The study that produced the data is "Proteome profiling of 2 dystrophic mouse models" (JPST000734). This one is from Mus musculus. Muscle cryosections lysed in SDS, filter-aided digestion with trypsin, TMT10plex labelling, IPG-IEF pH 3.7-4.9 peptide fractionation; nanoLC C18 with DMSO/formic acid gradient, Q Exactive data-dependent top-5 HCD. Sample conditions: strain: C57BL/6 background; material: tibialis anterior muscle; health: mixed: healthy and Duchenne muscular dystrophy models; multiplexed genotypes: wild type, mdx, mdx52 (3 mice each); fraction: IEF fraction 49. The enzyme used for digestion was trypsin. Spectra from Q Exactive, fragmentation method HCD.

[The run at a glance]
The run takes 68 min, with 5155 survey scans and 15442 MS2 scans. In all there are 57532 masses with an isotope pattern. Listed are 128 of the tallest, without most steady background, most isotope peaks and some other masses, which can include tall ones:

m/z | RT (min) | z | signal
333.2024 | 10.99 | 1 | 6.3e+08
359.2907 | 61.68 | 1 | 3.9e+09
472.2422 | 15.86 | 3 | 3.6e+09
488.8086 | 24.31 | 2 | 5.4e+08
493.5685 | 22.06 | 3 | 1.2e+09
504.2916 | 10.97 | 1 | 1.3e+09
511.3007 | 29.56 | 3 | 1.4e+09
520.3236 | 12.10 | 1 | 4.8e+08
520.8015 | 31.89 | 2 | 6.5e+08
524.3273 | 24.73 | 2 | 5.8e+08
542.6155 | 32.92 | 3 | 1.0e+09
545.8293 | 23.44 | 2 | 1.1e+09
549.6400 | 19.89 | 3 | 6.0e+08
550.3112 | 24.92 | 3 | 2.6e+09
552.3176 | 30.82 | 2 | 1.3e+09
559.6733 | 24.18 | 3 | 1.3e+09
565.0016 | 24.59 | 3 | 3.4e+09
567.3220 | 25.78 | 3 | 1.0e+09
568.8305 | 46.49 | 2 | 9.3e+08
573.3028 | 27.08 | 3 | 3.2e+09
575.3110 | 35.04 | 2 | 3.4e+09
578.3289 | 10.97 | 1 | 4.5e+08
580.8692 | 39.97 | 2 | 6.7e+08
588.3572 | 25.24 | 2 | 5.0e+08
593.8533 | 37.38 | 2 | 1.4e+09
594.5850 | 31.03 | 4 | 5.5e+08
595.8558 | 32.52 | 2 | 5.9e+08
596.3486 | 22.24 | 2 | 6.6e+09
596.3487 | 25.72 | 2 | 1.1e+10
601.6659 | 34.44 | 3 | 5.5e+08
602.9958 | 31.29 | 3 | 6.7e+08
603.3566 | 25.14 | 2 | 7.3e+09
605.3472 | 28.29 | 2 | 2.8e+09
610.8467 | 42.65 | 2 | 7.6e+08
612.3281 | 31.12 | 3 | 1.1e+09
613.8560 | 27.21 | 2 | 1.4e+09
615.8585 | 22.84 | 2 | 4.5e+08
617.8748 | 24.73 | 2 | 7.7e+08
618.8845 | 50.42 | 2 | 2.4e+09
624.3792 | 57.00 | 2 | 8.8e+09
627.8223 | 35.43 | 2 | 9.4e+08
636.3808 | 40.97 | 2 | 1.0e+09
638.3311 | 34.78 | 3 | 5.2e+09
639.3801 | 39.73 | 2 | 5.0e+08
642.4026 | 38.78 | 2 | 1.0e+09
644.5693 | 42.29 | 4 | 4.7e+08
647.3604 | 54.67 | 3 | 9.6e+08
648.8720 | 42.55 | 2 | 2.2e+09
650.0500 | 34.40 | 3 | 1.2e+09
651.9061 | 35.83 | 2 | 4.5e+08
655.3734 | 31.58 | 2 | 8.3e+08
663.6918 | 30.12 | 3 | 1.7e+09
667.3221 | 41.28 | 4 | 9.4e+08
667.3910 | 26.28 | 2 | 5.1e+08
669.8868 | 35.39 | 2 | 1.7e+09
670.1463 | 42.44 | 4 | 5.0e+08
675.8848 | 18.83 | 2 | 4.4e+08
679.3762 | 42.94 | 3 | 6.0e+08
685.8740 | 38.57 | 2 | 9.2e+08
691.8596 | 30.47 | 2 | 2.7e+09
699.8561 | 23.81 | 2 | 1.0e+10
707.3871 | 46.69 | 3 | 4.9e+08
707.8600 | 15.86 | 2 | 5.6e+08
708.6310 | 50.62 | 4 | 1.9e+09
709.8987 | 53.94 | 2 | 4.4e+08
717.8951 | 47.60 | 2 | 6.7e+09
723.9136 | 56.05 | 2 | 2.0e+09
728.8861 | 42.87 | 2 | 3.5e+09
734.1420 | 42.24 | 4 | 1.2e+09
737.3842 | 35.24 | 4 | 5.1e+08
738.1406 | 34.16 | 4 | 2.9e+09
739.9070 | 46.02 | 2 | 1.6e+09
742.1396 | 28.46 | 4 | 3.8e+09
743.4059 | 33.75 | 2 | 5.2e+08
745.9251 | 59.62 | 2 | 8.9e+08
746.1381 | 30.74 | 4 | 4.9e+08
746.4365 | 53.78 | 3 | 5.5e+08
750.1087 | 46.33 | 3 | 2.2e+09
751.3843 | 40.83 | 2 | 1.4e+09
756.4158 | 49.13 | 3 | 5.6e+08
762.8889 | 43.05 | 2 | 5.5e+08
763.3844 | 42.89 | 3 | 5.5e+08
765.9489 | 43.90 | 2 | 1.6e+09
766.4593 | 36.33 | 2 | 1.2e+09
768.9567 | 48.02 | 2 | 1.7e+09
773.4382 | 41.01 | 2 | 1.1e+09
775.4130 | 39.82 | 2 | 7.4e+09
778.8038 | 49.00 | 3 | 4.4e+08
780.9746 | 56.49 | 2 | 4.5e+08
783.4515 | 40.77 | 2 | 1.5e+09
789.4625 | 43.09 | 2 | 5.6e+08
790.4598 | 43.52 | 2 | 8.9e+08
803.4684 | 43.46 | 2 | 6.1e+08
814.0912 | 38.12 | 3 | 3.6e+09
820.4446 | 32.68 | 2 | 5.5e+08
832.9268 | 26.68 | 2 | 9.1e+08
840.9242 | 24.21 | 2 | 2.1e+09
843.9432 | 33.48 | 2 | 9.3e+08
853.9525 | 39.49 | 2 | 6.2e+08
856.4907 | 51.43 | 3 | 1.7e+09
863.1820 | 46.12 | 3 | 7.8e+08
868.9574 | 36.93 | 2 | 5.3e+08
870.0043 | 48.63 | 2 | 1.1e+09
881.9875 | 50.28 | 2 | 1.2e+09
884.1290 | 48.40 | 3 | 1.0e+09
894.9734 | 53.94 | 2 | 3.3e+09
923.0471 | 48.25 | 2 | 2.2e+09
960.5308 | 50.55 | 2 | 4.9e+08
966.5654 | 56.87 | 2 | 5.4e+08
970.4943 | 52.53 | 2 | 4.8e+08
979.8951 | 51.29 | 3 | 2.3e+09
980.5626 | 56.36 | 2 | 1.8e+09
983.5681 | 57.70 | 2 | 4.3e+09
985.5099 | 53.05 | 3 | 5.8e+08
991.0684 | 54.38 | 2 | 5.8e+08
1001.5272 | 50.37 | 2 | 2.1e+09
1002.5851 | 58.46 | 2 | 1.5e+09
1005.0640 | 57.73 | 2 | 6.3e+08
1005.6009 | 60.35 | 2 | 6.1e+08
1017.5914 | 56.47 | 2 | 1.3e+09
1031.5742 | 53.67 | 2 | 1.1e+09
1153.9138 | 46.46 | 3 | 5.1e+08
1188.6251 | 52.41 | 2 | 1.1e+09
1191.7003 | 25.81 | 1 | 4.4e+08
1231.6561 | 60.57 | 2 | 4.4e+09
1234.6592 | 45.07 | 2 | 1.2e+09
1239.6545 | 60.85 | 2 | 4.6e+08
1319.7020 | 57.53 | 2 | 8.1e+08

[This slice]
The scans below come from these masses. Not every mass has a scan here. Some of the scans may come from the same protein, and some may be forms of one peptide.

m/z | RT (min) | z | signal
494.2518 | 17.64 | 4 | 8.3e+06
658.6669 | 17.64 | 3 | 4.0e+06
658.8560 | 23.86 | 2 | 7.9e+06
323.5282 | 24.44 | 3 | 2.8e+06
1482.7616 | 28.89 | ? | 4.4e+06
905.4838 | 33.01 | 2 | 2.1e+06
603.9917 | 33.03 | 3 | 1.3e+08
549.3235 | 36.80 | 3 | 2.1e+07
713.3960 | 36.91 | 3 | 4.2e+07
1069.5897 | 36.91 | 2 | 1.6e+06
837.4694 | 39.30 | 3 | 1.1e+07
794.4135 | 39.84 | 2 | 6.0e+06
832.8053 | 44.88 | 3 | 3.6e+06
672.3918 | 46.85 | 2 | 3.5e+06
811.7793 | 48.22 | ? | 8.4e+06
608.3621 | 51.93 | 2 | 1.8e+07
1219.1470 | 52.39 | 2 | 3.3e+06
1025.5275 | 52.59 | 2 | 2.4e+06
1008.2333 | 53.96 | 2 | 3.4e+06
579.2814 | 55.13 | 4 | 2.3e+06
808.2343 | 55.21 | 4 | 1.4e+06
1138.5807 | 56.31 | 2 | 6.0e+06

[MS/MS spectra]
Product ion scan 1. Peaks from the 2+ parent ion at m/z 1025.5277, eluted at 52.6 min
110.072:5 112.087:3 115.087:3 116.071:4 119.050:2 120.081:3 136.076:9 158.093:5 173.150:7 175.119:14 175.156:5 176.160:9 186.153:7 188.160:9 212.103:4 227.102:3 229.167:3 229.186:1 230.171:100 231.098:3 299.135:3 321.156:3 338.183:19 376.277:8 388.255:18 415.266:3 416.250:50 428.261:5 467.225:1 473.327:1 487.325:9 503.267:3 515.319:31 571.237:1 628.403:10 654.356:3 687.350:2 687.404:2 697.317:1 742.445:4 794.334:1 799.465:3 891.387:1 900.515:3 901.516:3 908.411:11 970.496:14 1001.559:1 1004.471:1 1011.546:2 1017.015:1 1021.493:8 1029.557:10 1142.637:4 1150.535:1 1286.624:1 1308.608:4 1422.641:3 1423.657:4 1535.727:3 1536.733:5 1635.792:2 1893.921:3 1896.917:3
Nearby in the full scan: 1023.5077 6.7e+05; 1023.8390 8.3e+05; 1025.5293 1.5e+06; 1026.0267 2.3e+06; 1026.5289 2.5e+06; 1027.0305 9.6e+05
Sequences that fit:
1. [+229.1629]-WVLNGTELPNSE[+14.0157]EYR (0.85)
Interpreted peaks: whole tag at 230.171, b1 at 416.250, b2 at 515.319, y2 at 338.183, a1 at 388.255, y1 at 175.119, y7 at 908.411, b7 at 1029.557, b3 at 628.403, Y immonium at 136.076, a2 at 487.325, y8 at 1021.493, y1-NH3 at 158.093, y13 M+1 at 1536.733, b4 at 742.445, internal PN at 212.103, y11 at 1308.608, b8 at 1142.637, internal PNS at 299.135, y12 at 1422.641, y13 at 1535.727, y2-NH3 at 321.156, b5 at 799.465, R-NH3 immonium at 112.087, internal TE at 231.098, b6 at 900.515, b7-H2O at 1011.546, precursor-NH3 2+ at 1017.015, internal PNSE[+14.0157]E at 571.237, y9 at 1150.535, y8-NH3 at 1004.471, y7-NH3 at 891.387, y6-NH3 at 794.334, a7 at 1001.559, y3 at 467.225, y5 at 697.317

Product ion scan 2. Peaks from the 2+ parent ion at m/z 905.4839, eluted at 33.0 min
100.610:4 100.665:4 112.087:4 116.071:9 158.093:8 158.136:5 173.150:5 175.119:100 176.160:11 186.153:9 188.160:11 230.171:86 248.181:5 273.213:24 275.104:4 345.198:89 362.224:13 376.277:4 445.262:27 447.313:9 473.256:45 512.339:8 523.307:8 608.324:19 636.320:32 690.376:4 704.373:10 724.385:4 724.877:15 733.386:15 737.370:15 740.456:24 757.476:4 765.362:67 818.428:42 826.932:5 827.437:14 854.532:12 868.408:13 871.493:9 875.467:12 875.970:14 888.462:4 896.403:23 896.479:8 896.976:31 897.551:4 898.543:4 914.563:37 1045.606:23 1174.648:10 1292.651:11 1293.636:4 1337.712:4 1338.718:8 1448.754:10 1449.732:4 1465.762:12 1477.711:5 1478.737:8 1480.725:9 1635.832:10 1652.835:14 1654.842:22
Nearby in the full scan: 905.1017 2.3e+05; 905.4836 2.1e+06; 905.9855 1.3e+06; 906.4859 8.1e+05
Sequences that fit:
1. [+229.1629]-DQYEMPGK[+229.1629]LDR (0.99)
Interpreted peaks: y1 at 175.119, b1 at 345.198, whole tag at 230.171, b4 at 765.362, b2 at 473.256, b10 2+ at 818.428, y6 at 914.563, b3 at 636.320, precursor-NH3 2+ at 896.976, a2 at 445.262, internal PGK[+229.1629]LD at 740.456, b5 at 896.403, y7 at 1045.606, a3 at 608.324, a4 at 737.370, y10-NH3 2+ at 724.877, y10 2+ at 733.386, a5 at 868.408, y10 at 1465.762, y10-NH3 at 1448.754, y8 at 1174.648, b8 2+ at 704.373, y1-NH3 at 158.093, y7 2+ at 523.307, internal PGK[+229.1629] at 512.339, precursor-H2O 2+ at 896.479, y9 at 1337.712, y10-H2O 2+ at 724.385, R-NH3 immonium at 112.087

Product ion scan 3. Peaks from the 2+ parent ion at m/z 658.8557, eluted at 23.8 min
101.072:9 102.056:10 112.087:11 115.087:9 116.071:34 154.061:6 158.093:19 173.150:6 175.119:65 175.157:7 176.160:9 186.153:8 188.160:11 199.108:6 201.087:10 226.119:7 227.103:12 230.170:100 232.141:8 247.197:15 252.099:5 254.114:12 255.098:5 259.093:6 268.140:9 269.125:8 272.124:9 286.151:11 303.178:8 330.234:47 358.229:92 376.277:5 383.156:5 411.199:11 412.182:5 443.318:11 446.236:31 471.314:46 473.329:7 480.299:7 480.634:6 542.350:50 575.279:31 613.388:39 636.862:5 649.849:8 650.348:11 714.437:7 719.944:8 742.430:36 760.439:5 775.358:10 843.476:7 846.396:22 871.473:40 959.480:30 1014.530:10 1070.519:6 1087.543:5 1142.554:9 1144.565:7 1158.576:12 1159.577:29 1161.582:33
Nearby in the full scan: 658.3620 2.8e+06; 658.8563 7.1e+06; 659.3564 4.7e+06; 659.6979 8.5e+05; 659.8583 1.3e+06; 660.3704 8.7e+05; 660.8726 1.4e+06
Sequences that fit:
1. [+229.1629]-QLAAEEE[+14.0157]QR (0.90)
Interpreted peaks: whole tag at 230.170, b1 at 358.229, y1 at 175.119, b3 at 542.350, a1 at 330.234, b2 at 471.314, b6 at 871.473, b4 at 613.388, b5 at 742.430, y3 at 446.236, y4 at 575.279, y8 at 959.480, y7 at 846.396, y1-NH3 at 158.093, internal E[+14.0157]Q-H2O at 254.114, precursor-H2O 2+ M+1 at 650.348, R-NH3 immonium at 112.087, y2-NH3 at 286.151, a2 at 443.318, y6 at 775.358, b7 at 1014.530, E immonium at 102.056, internal AE at 201.087, internal E[+14.0157]Q at 272.124, Q immonium at 101.072, y2 at 303.178, precursor-H2O 2+ at 649.849, a6 at 843.476, a5 at 714.437, internal EE at 259.093

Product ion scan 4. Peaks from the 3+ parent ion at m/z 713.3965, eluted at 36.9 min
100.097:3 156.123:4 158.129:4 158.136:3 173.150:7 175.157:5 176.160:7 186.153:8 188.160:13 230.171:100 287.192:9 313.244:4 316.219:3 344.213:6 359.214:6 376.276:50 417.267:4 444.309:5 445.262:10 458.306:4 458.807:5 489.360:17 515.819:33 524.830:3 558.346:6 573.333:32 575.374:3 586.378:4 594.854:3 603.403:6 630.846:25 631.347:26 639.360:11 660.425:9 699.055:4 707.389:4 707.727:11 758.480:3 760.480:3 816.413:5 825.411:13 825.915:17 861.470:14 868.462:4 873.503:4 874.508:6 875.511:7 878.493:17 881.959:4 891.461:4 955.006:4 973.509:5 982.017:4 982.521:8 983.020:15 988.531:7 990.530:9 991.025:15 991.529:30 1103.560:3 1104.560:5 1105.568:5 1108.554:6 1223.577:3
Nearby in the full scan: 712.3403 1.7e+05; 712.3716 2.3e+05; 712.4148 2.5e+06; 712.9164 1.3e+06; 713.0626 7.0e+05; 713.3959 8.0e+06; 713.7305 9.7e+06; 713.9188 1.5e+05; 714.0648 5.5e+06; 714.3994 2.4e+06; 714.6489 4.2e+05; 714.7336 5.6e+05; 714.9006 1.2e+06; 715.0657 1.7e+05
Sequences that fit:
1. [+229.1629]-GGTLK[+229.1629]DDDW[+31.9898]GNIK[+229.1629] (0.90)
Interpreted peaks: whole tag at 230.171, y1 at 376.276, b6 2+ at 515.819, b7 2+ at 573.333, b8 2+ M+1 at 631.347, b8 2+ at 630.846, y2 at 489.360, y5 at 878.493, b11 2+ M+1 at 825.915, y5-NH3 at 861.470, b11 2+ at 825.411, b3 at 445.262, b1 at 287.192, y4 at 660.425, y7 at 1108.554, b4 at 558.346, y3 at 603.403, b2 at 344.213, b11-H2O 2+ at 816.413, b5 2+ M+1 at 458.807, b5 2+ at 458.306, y3-NH3 at 586.378, a3 at 417.267, b12 2+ at 881.959, precursor-H2O 3+ at 707.389, a2 at 316.219, y8 at 1223.577

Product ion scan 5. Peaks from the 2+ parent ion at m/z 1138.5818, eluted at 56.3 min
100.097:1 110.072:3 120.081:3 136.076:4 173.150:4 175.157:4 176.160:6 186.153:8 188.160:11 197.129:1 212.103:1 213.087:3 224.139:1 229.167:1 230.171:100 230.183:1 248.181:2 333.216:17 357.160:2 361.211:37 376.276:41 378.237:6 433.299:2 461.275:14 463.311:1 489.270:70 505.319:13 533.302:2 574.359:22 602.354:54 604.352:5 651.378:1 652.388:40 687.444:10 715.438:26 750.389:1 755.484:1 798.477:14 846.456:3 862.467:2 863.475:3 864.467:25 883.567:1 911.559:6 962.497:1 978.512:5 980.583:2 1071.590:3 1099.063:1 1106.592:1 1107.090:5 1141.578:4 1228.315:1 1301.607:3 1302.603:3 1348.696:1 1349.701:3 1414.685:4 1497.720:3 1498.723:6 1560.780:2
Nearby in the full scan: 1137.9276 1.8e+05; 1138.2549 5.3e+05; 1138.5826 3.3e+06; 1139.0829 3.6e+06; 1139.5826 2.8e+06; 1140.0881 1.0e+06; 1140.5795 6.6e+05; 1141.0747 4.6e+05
Sequences that fit:
1. [+229.1629]-MQLIM[+15.9949]LC[+57.0215]YNPDFEK[+229.1629] (0.99)
Interpreted peaks: whole tag at 230.171, b2 at 489.270, b3 at 602.354, y1 at 376.276, y3 at 652.388, b1 at 361.211, b4 at 715.438, y5 at 864.467, a3 at 574.359, a1 at 333.216, b5-CH4SO at 798.477, a2 at 461.275, y2 at 505.319, a4 at 687.444, b6-CH4SO at 911.559, y6 at 978.512, Y immonium at 136.076, y9 at 1414.685, y7 at 1141.578, internal PD at 213.087, F immonium at 120.081, b7-CH4SO at 1071.590, y10-CH4SO at 1497.720, y8 M+1 at 1302.603, y5-H2O at 846.456, y8 at 1301.607, b11-CH4SO at 1560.780, b5 at 862.467, b9-CH4SO at 1348.696, y4-NH3 at 750.389, internal NP at 212.103

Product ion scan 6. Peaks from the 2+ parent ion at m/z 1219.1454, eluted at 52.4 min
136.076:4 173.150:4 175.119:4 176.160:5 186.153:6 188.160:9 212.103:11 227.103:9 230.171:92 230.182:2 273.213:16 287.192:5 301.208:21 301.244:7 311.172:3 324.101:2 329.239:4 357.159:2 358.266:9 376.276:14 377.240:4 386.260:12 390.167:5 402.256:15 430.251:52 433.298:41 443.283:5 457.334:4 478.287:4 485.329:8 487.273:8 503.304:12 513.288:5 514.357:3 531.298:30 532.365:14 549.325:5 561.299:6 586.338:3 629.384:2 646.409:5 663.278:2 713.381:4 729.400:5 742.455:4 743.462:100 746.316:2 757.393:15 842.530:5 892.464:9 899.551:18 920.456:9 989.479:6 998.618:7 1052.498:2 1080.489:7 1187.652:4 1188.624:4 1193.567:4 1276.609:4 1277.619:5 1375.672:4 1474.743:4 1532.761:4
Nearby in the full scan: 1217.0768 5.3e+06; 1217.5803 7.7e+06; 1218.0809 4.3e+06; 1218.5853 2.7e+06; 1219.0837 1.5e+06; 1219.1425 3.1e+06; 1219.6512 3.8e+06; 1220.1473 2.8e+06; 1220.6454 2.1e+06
Sequences that fit:
1. [+229.1629]-AETPEYC[+57.0215]IM[+15.9949]VVGVPNVGK[+229.1629] (0.99)
Interpreted peaks: y5 at 743.462, whole tag at 230.171, b2 at 430.251, y2 at 433.298, b3 at 531.298, b1 at 301.208, y7 at 899.551, a1 at 273.213, a2 at 402.256, b5 at 757.393, y1 at 376.276, y3 at 532.365, a3 at 503.304, internal PN at 212.103, y1-H2O at 358.266, b6 at 920.456, a6 at 892.464, internal PE at 227.103, b7 at 1080.489, y8 at 998.618, b3-H2O at 513.288, a5 at 729.400, y4 at 646.409, y6 at 842.530, b9-CH4SO M+1 at 1277.619, internal PEY at 390.167, b8 at 1193.567, b10-CH4SO at 1375.672, b11-CH4SO at 1474.743, Y immonium at 136.076, b9-CH4SO at 1276.609, internal VPN at 311.172, y3-H2O at 514.357, a7 at 1052.498, y4-NH3 at 629.384, internal PEYC[+57.0215]I at 663.278, internal YC[+57.0215] at 324.101

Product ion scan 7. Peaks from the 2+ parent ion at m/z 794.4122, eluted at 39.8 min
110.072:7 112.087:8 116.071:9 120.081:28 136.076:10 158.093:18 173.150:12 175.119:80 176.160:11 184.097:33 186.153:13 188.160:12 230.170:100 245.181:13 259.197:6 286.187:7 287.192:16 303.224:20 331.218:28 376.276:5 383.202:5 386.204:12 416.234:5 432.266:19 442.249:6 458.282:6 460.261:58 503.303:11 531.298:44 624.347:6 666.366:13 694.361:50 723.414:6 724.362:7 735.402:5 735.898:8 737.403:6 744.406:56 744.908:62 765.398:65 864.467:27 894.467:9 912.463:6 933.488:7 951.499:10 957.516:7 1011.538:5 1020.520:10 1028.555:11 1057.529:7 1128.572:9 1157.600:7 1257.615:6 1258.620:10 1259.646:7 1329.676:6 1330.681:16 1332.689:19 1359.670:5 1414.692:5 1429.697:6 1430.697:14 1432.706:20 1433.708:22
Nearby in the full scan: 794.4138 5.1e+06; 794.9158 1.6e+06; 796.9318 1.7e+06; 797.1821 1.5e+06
Sequences that fit:
1. [+229.1629]-TEAYAVSSFK[+100.0160]R (0.90)
Interpreted peaks: whole tag at 230.170, y1 at 175.119, b5 at 765.398, b2 at 460.261, b4 at 694.361, b3 at 531.298, F immonium at 120.081, b1 at 331.218, b6 at 864.467, a1 at 303.224, a2 at 432.266, y1-NH3 at 158.093, a4 at 666.366, y2-NH3 at 386.204, a3 at 503.303, b8-H2O at 1020.520, Y immonium at 136.076, b7 at 951.499, y9 at 1128.572, y7 at 894.467, R-NH3 immonium at 112.087, b7-H2O at 933.488, y5 at 724.362, y8 at 1057.529, b2-H2O at 442.249, y10 at 1257.615, a5 at 737.403

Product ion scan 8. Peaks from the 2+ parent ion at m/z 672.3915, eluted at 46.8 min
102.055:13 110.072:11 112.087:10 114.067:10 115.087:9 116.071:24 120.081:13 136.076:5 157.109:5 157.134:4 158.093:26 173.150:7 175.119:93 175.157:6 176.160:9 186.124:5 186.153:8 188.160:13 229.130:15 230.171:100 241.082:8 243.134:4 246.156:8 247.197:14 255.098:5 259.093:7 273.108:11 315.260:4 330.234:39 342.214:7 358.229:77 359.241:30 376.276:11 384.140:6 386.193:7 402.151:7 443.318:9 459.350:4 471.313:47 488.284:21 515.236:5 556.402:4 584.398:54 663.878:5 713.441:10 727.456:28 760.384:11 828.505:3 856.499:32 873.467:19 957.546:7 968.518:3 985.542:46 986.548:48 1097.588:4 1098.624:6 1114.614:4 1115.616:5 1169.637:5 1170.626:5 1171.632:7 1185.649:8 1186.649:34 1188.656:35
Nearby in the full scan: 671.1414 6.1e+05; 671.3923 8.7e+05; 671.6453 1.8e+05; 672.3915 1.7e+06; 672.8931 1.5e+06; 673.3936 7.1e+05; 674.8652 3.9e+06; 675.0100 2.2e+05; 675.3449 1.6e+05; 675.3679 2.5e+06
Sequences that fit:
1. [+229.1629]-QLLE[+14.0157]EELAR (0.65)
2. [+229.1629]-QLLEE[+14.0157]ELAR (0.25)
Interpreted peaks (best match): whole tag at 230.171, y1 at 175.119, b1 at 358.229, b3 at 584.398, y8 at 986.548, b2 at 471.313, b6 at 985.542, a1 at 330.234, b5 at 856.499, y3 at 359.241, b4 at 727.456, y1-NH3 at 158.093, y4 at 488.284, y7 at 873.467, y2-NH3 at 229.130, E immonium at 102.055, internal E[+14.0157]E at 273.108, y6 at 760.384, R-NH3 immonium at 112.087, a2 at 443.318, internal EE-H2O at 241.082, y2 at 246.156, internal EE at 259.093, a6 at 957.546, y3-NH3 at 342.214, internal LE[+14.0157]E at 386.193, internal E[+14.0157]EE at 402.151, b7 at 1098.624, internal E[+14.0157]EE-H2O at 384.140, internal E[+14.0157]E-H2O at 255.098, internal LE[+14.0157]EE at 515.236, precursor-NH3 2+ at 663.878, y1-H2O at 157.109, a3 at 556.402, internal EL at 243.134, a5 at 828.505, b6-NH3 at 968.518

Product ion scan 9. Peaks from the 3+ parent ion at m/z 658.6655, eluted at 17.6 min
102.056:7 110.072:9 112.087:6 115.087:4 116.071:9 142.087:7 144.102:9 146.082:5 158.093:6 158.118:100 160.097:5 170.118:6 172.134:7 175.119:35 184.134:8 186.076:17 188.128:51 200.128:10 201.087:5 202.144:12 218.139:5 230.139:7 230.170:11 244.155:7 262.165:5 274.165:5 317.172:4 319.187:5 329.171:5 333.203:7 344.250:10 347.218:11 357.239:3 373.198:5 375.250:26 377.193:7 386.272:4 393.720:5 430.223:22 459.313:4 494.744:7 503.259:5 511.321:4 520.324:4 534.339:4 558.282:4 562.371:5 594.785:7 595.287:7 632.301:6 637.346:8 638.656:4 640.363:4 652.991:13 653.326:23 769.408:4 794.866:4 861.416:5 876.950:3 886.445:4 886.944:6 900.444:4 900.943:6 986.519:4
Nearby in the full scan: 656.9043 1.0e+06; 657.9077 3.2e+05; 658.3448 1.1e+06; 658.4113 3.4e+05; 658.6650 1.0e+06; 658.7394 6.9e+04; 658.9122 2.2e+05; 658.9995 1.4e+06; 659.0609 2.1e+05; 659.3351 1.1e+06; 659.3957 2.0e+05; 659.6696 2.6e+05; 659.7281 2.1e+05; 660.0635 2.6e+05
Sequences that fit:
1. [+229.1629]-RAAEEAEEAREQAER (0.99)
Interpreted peaks: y1 at 175.119, precursor-NH3 3+ M+1 at 653.326, y7 2+ at 430.223, precursor-NH3 3+ at 652.991, whole tag at 230.170, y8 2+ at 494.744, y10 2+ M+1 at 595.287, E immonium at 102.056, y10 2+ at 594.785, y5 at 632.301, R-NH3 immonium at 112.087, y1-NH3 at 158.093, b14 2+ M+1 at 900.943, b5 2+ at 393.720, y4 at 503.259, b14 2+ at 900.444, b4-NH3 at 640.363, b3-NH3 at 511.321, y14 2+ at 794.866, b5-NH3 at 769.408, b8 2+ at 558.282, b1 at 386.272, b7 at 986.519

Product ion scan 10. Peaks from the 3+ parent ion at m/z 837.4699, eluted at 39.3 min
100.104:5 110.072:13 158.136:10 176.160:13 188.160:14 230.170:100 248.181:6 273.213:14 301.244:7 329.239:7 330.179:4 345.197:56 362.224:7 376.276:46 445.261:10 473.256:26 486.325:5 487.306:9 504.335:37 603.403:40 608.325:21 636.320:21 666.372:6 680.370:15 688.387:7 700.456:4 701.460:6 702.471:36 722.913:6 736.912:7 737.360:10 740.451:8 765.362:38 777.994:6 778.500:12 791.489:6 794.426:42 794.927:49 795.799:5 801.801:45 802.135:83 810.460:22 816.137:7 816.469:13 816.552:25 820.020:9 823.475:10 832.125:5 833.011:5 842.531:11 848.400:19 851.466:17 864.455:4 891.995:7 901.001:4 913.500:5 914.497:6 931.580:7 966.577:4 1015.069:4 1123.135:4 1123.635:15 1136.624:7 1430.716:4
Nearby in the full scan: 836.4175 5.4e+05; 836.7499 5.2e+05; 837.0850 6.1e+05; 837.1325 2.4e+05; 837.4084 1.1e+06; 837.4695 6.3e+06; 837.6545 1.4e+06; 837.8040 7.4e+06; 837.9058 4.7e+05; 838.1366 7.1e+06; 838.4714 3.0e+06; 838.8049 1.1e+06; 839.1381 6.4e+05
Sequences that fit:
1. [+229.1629]-DQYEMP[+15.9949]GK[+229.1629]LDRVVQK[+229.1629] selected as M+1 (0.50)
2. [+229.1629]-DQYEM[+15.9949]PGK[+229.1629]LDRVVQK[+229.1629] selected as M+1 (0.40)
Interpreted peaks (best match): whole tag at 230.170, b1 at 345.197, y1 at 376.276, y3 at 603.403, b4 at 765.362, y2 at 504.335, y4 at 702.471, b2 at 473.256, a3 at 608.325, b3 at 636.320, a2 at 445.261, y6 2+ at 487.306, y2-H2O at 486.325

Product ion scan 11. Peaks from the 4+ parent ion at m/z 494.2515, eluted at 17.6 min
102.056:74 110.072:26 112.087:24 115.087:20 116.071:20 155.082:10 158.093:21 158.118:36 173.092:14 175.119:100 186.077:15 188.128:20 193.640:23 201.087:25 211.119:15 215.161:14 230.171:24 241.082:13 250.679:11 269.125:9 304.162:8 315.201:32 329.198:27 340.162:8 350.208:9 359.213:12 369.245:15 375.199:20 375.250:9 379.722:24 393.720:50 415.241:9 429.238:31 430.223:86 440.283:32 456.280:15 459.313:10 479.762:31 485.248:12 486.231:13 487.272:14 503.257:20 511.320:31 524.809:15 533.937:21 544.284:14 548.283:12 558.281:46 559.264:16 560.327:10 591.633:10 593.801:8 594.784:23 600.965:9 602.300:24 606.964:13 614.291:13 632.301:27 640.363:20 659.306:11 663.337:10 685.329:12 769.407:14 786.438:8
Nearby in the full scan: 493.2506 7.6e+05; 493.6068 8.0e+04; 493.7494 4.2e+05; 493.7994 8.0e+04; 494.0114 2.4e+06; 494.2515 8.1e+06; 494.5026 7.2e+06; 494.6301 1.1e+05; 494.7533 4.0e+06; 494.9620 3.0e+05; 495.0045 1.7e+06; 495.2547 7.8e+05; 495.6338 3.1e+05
The same neutral mass as scan 9, at another charge and at about the same time. Recurring here: that scan's b5 2+, b8 2+, y1, y4, y5, y7 2+ and y10 2+.
Sequences that fit:
1. [+229.1629]-RAAEEAEEAREQAER (0.99)
Interpreted peaks: y1 at 175.119, y7 2+ at 430.223, E immonium at 102.056, b5 2+ at 393.720, b8 2+ at 558.281, b2-NH3 at 440.283, b3-NH3 at 511.320, b6 2+ at 429.238, y5 at 632.301, b4 2+ at 329.198, internal AE at 201.087, R-NH3 immonium at 112.087, whole tag at 230.171, y10 2+ at 594.784, b1 2+ at 193.640, y1-NH3 at 158.093, b12 3+ at 533.937, b4-NH3 at 640.363, y3 at 375.199, y4 at 503.257, y9 2+ at 559.264, b5-NH3 at 769.407, internal AE-CO at 173.092, y5-H2O at 614.291, y4-NH3 at 486.231, y4-H2O at 485.248, y11 2+ at 659.306, b10-NH3 2+ at 663.337, y2 at 304.162, b9 2+ at 593.801, b5 at 786.438

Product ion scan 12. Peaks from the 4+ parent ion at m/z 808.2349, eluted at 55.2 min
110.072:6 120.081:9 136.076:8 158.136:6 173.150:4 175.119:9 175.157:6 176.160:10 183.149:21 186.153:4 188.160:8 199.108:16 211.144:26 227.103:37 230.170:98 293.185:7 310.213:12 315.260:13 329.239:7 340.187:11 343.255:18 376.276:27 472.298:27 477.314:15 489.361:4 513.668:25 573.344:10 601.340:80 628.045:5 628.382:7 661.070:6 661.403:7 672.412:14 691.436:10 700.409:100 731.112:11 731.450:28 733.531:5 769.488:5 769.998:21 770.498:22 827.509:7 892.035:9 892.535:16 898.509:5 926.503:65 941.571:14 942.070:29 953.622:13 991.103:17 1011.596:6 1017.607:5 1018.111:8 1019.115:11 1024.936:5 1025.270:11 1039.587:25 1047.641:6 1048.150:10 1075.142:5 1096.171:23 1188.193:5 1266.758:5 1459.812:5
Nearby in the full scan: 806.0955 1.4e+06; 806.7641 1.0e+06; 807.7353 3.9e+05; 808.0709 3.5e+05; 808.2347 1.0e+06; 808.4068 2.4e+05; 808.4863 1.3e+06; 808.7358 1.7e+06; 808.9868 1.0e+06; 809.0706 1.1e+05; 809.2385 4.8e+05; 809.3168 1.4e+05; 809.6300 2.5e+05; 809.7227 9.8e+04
Sequences that fit:
1. [+229.1629]-IEEVPELPLVVEDK[+229.1629]VEGYK[+229.1629]K[+229.1629] (0.99)
Interpreted peaks: b4 at 700.409, whole tag at 230.170, b3 at 601.340, b6 at 926.503, internal PE at 227.103, y10 2+ M+1 at 942.070, b2 at 472.298, y1 at 376.276, internal LP at 211.144, b7 at 1039.587, y7 3+ at 513.668, y13 2+ at 1096.171, y7 2+ M+1 at 770.498, internal LP-CO at 183.149, y7 2+ at 769.998, b1 at 343.255, y11 2+ at 991.103, internal PE-CO at 199.108, y9 2+ M+1 at 892.535, y4 2+ at 477.314, y10 2+ at 941.571, a4 at 672.412, y4 at 953.622, a1 at 315.260, internal PLV at 310.213, internal PEL at 340.187, y13 3+ at 731.112, a3 at 573.344, y12 2+ M+1 at 1048.150, y9 2+ at 892.035, Y immonium at 136.076, y11 3+ M+1 at 661.403, y10 3+ M+1 at 628.382, y8 2+ at 827.509, a7 at 1011.596, y12 2+ at 1047.641, y11 3+ at 661.070, y2 at 733.531, y10 3+ at 628.045, a6 at 898.509

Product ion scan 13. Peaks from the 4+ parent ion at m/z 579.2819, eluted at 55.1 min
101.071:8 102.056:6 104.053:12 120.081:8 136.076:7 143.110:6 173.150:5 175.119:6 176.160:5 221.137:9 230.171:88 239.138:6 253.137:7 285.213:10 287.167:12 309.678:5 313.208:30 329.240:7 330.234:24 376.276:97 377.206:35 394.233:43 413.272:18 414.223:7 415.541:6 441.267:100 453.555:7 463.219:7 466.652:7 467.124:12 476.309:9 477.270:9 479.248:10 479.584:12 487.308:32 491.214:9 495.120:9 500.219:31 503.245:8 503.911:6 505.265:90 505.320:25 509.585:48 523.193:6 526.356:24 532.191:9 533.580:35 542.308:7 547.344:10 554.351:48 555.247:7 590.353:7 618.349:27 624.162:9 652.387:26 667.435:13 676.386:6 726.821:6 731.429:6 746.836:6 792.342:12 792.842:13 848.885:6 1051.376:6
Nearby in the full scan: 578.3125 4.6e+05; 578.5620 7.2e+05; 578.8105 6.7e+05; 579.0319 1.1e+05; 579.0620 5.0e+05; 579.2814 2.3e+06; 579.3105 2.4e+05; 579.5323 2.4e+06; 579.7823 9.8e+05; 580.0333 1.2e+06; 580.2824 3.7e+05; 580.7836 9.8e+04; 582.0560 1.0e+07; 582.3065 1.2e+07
Relative to scan 5, this peptide measures about 37.95 Da heavier. The peaks in common include scan 5's y1, y2 and y3.
Sequences that fit:
1. [+229.1629]-M[+15.9949]QLIMLC[+57.0215]YNPDFEK[+229.1629] with a calcium ion in place of two protons (+37.947 Da) (unlocalised) (0.90)
Interpreted peaks: b2-CH4SO at 441.267, y1 at 376.276, b2 at 505.265, whole tag at 230.171, b3-CH4SO at 554.351, b1 at 377.206, y2-H2O at 487.308, y6-NH3 2+ at 500.219, b3 at 618.349, y3 at 652.387, y2 at 505.320, b4-CH4SO at 667.435, y10 2+ M+1 at 792.842, M immonium at 104.053, y10 2+ at 792.342, a2 at 477.270, Q immonium at 101.071, F immonium at 120.081, a3 at 590.353, Y immonium at 136.076, E immonium at 102.056, b4 at 731.429, y9 2+ at 726.821, y11 2+ at 848.885

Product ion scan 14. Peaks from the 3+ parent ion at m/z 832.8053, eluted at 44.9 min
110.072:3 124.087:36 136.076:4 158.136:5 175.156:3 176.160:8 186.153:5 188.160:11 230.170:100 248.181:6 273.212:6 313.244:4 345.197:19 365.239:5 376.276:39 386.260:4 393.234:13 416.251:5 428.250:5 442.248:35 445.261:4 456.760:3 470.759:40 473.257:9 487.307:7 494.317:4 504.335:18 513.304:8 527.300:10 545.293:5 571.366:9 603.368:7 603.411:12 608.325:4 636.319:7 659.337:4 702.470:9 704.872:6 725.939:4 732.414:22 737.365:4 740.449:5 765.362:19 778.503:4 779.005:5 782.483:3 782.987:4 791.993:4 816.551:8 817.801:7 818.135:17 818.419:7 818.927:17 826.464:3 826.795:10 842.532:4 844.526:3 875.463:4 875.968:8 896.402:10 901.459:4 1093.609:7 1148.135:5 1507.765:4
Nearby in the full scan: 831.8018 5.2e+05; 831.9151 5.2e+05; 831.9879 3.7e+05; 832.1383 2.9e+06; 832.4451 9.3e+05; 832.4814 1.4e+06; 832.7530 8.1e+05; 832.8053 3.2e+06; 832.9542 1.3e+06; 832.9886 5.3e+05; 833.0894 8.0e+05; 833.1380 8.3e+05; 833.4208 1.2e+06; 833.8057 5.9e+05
Sequences that fit:
1. [+229.1629]-DQYEMPGK[+229.1629]LDRVVQK[+229.1629] selected as M+3 (0.85)
2. [+229.1629]-DQYEMPGK[+229.1629]LDRVVQ[+0.9840]K[+229.1629] selected as M+2 (0.05)
Interpreted peaks (best match): whole tag at 230.170, y1 at 376.276, b1 at 345.197, b4 at 765.362, y2 at 504.335, b10 2+ M+1 at 818.927, b5 at 896.402, y4 at 702.470, b2 at 473.257, y6 2+ at 487.307, b3 at 636.319, b10 2+ at 818.419, internal PGK[+229.1629]LD at 740.449, a3 at 608.325, a2 at 445.261, a4 at 737.365, Y immonium at 136.076

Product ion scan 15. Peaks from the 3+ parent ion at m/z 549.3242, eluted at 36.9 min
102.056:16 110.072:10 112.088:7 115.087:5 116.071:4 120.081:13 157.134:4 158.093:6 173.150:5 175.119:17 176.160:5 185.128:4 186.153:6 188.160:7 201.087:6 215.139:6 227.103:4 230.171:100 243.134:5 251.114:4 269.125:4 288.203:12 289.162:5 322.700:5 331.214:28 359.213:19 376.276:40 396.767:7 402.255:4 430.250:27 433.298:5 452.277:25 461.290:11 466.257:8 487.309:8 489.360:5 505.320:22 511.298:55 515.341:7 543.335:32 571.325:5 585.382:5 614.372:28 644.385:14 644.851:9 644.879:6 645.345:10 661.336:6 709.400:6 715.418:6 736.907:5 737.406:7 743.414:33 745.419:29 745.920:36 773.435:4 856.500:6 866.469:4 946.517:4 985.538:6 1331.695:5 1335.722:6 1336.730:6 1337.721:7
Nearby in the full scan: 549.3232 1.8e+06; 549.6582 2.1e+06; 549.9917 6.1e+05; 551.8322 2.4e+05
Sequences that fit:
1. [+229.1629]-EAIAELEREK[+229.1629] (0.99)
Interpreted peaks: whole tag at 230.171, y1 at 376.276, b5 at 743.414, b3 at 543.335, b4 at 614.372, y3 2+ at 331.214, b2 at 430.250, y5 2+ at 452.277, y2 at 505.320, b1 at 359.213, E immonium at 102.056, y2-H2O at 487.309, R-NH3 immonium at 112.088, a3 at 515.341, a5 at 715.418, b7 at 985.538, b6 at 856.500, b8 2+ at 571.325, y3-NH3 2+ at 322.700, y4-NH3 at 773.435, a2 at 402.255

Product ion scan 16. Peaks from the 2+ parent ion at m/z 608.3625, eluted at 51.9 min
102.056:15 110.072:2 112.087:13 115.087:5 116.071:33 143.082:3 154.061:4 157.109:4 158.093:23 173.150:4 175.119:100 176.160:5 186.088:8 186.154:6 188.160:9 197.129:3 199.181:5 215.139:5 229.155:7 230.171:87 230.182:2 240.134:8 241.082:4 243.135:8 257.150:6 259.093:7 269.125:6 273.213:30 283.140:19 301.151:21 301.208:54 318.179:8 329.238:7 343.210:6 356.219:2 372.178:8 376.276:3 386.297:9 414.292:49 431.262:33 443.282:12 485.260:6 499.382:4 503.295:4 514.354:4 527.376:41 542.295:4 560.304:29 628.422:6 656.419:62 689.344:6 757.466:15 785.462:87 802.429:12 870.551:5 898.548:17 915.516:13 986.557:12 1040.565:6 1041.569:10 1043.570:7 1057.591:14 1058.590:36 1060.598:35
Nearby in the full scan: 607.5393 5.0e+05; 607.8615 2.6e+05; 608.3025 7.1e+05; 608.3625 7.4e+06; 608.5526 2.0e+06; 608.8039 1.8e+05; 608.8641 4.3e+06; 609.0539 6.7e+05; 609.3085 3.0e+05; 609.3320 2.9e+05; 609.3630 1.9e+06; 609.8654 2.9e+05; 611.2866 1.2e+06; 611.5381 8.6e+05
Sequences that fit:
1. [+229.1629]-ALLEEIE[+14.0157]R (0.90)
Interpreted peaks: y1 at 175.119, b5 at 785.462, whole tag at 230.171, b4 at 656.419, b1 at 301.208, b2 at 414.292, b3 at 527.376, y3 at 431.262, a1 at 273.213, y4 at 560.304, y1-NH3 at 158.093, y2-NH3 at 301.151, b6 at 898.548, E immonium at 102.056, a5 at 757.466, y7 at 915.516, R-NH3 immonium at 112.087, y6 at 802.429, a2 at 386.297, internal LE at 243.135, internal LEE at 372.178, y2 at 318.179, internal EE at 259.093, internal IE[+14.0157]-CO at 229.155, internal LLEE at 485.260, y5 at 689.344, a4 at 628.422, internal IE[+14.0157] at 257.150, internal LE-CO at 215.139, a6 at 870.551, a3 at 499.382, internal EE-H2O at 241.082, y1-H2O at 157.109, y4-H2O at 542.295, internal LLE at 356.219

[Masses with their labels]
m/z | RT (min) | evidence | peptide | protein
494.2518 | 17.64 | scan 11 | [+229.1629]-RAAEEAEEAREQAER | Plec
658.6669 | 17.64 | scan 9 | [+229.1629]-RAAEEAEEAREQAER | Plec
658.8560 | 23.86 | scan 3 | [+229.1629]-QLAAEEE[+14.0157]QR | Plec
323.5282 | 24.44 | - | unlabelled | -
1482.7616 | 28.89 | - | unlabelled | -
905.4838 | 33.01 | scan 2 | [+229.1629]-DQYEMPGK[+229.1629]LDR | Ttn
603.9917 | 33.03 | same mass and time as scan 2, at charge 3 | [+229.1629]-DQYEMPGK[+229.1629]LDR | Ttn
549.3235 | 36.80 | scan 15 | [+229.1629]-EAIAELEREK[+229.1629] | Plec
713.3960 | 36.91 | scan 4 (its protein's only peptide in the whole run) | [+229.1629]-GGTLK[+229.1629]DDDW[+31.9898]GNIK[+229.1629] | Usp14 (rests on one peptide)
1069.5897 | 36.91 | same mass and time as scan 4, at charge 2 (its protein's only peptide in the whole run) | [+229.1629]-GGTLK[+229.1629]DDDW[+31.9898]GNIK[+229.1629] | Usp14 (rests on one peptide)
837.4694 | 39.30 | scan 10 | [+229.1629]-DQYEMP[+15.9949]GK[+229.1629]LDRVVQK[+229.1629] selected as M+1 (site uncertain) | Ttn
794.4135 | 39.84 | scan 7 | [+229.1629]-TEAYAVSSFK[+100.0160]R | Ttn
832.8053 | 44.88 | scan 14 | [+229.1629]-DQYEMPGK[+229.1629]LDRVVQK[+229.1629] selected as M+3 | Ttn
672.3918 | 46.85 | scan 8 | [+229.1629]-QLLE[+14.0157]EELAR (site uncertain) | Plec
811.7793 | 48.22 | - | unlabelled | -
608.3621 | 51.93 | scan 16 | [+229.1629]-ALLEEIE[+14.0157]R | Plec (or a close relative)
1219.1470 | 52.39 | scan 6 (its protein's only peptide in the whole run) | [+229.1629]-AETPEYC[+57.0215]IM[+15.9949]VVGVPNVGK[+229.1629] | Mtg1 (rests on one peptide)
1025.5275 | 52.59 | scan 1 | [+229.1629]-WVLNGTELPNSE[+14.0157]EYR | Ttn
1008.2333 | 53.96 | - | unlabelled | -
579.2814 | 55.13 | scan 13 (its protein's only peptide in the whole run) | [+229.1629]-M[+15.9949]QLIMLC[+57.0215]YNPDFEK[+229.1629] with a calcium ion in place of two protons (+37.947 Da) (unlocalised) | Gstm1 (rests on one peptide)
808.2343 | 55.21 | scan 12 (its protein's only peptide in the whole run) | [+229.1629]-IEEVPELPLVVEDK[+229.1629]VEGYK[+229.1629]K[+229.1629] | Rpl4 (rests on one peptide)
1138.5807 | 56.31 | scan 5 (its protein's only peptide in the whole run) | [+229.1629]-MQLIM[+15.9949]LC[+57.0215]YNPDFEK[+229.1629] | Gstm1 (rests on one peptide)

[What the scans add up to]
- Scans 1, 2, 7, 10 and 14: 4 peptides of Titin (Ttn, A2ASS6). These scans cover residues 33796-33810, 34280-34290 and 34859-34873 of its 35213 residues.
- Scans 3, 8, 9, 11, 15 and 16: 5 peptides of Plectin (Plec, Q9QXS1). These scans cover residues 1398-1405, 1875-1883, 2119-2127, 2233-2247 and 2595-2604 of its 4691 residues. 1 of the peptides could also come from a close relative.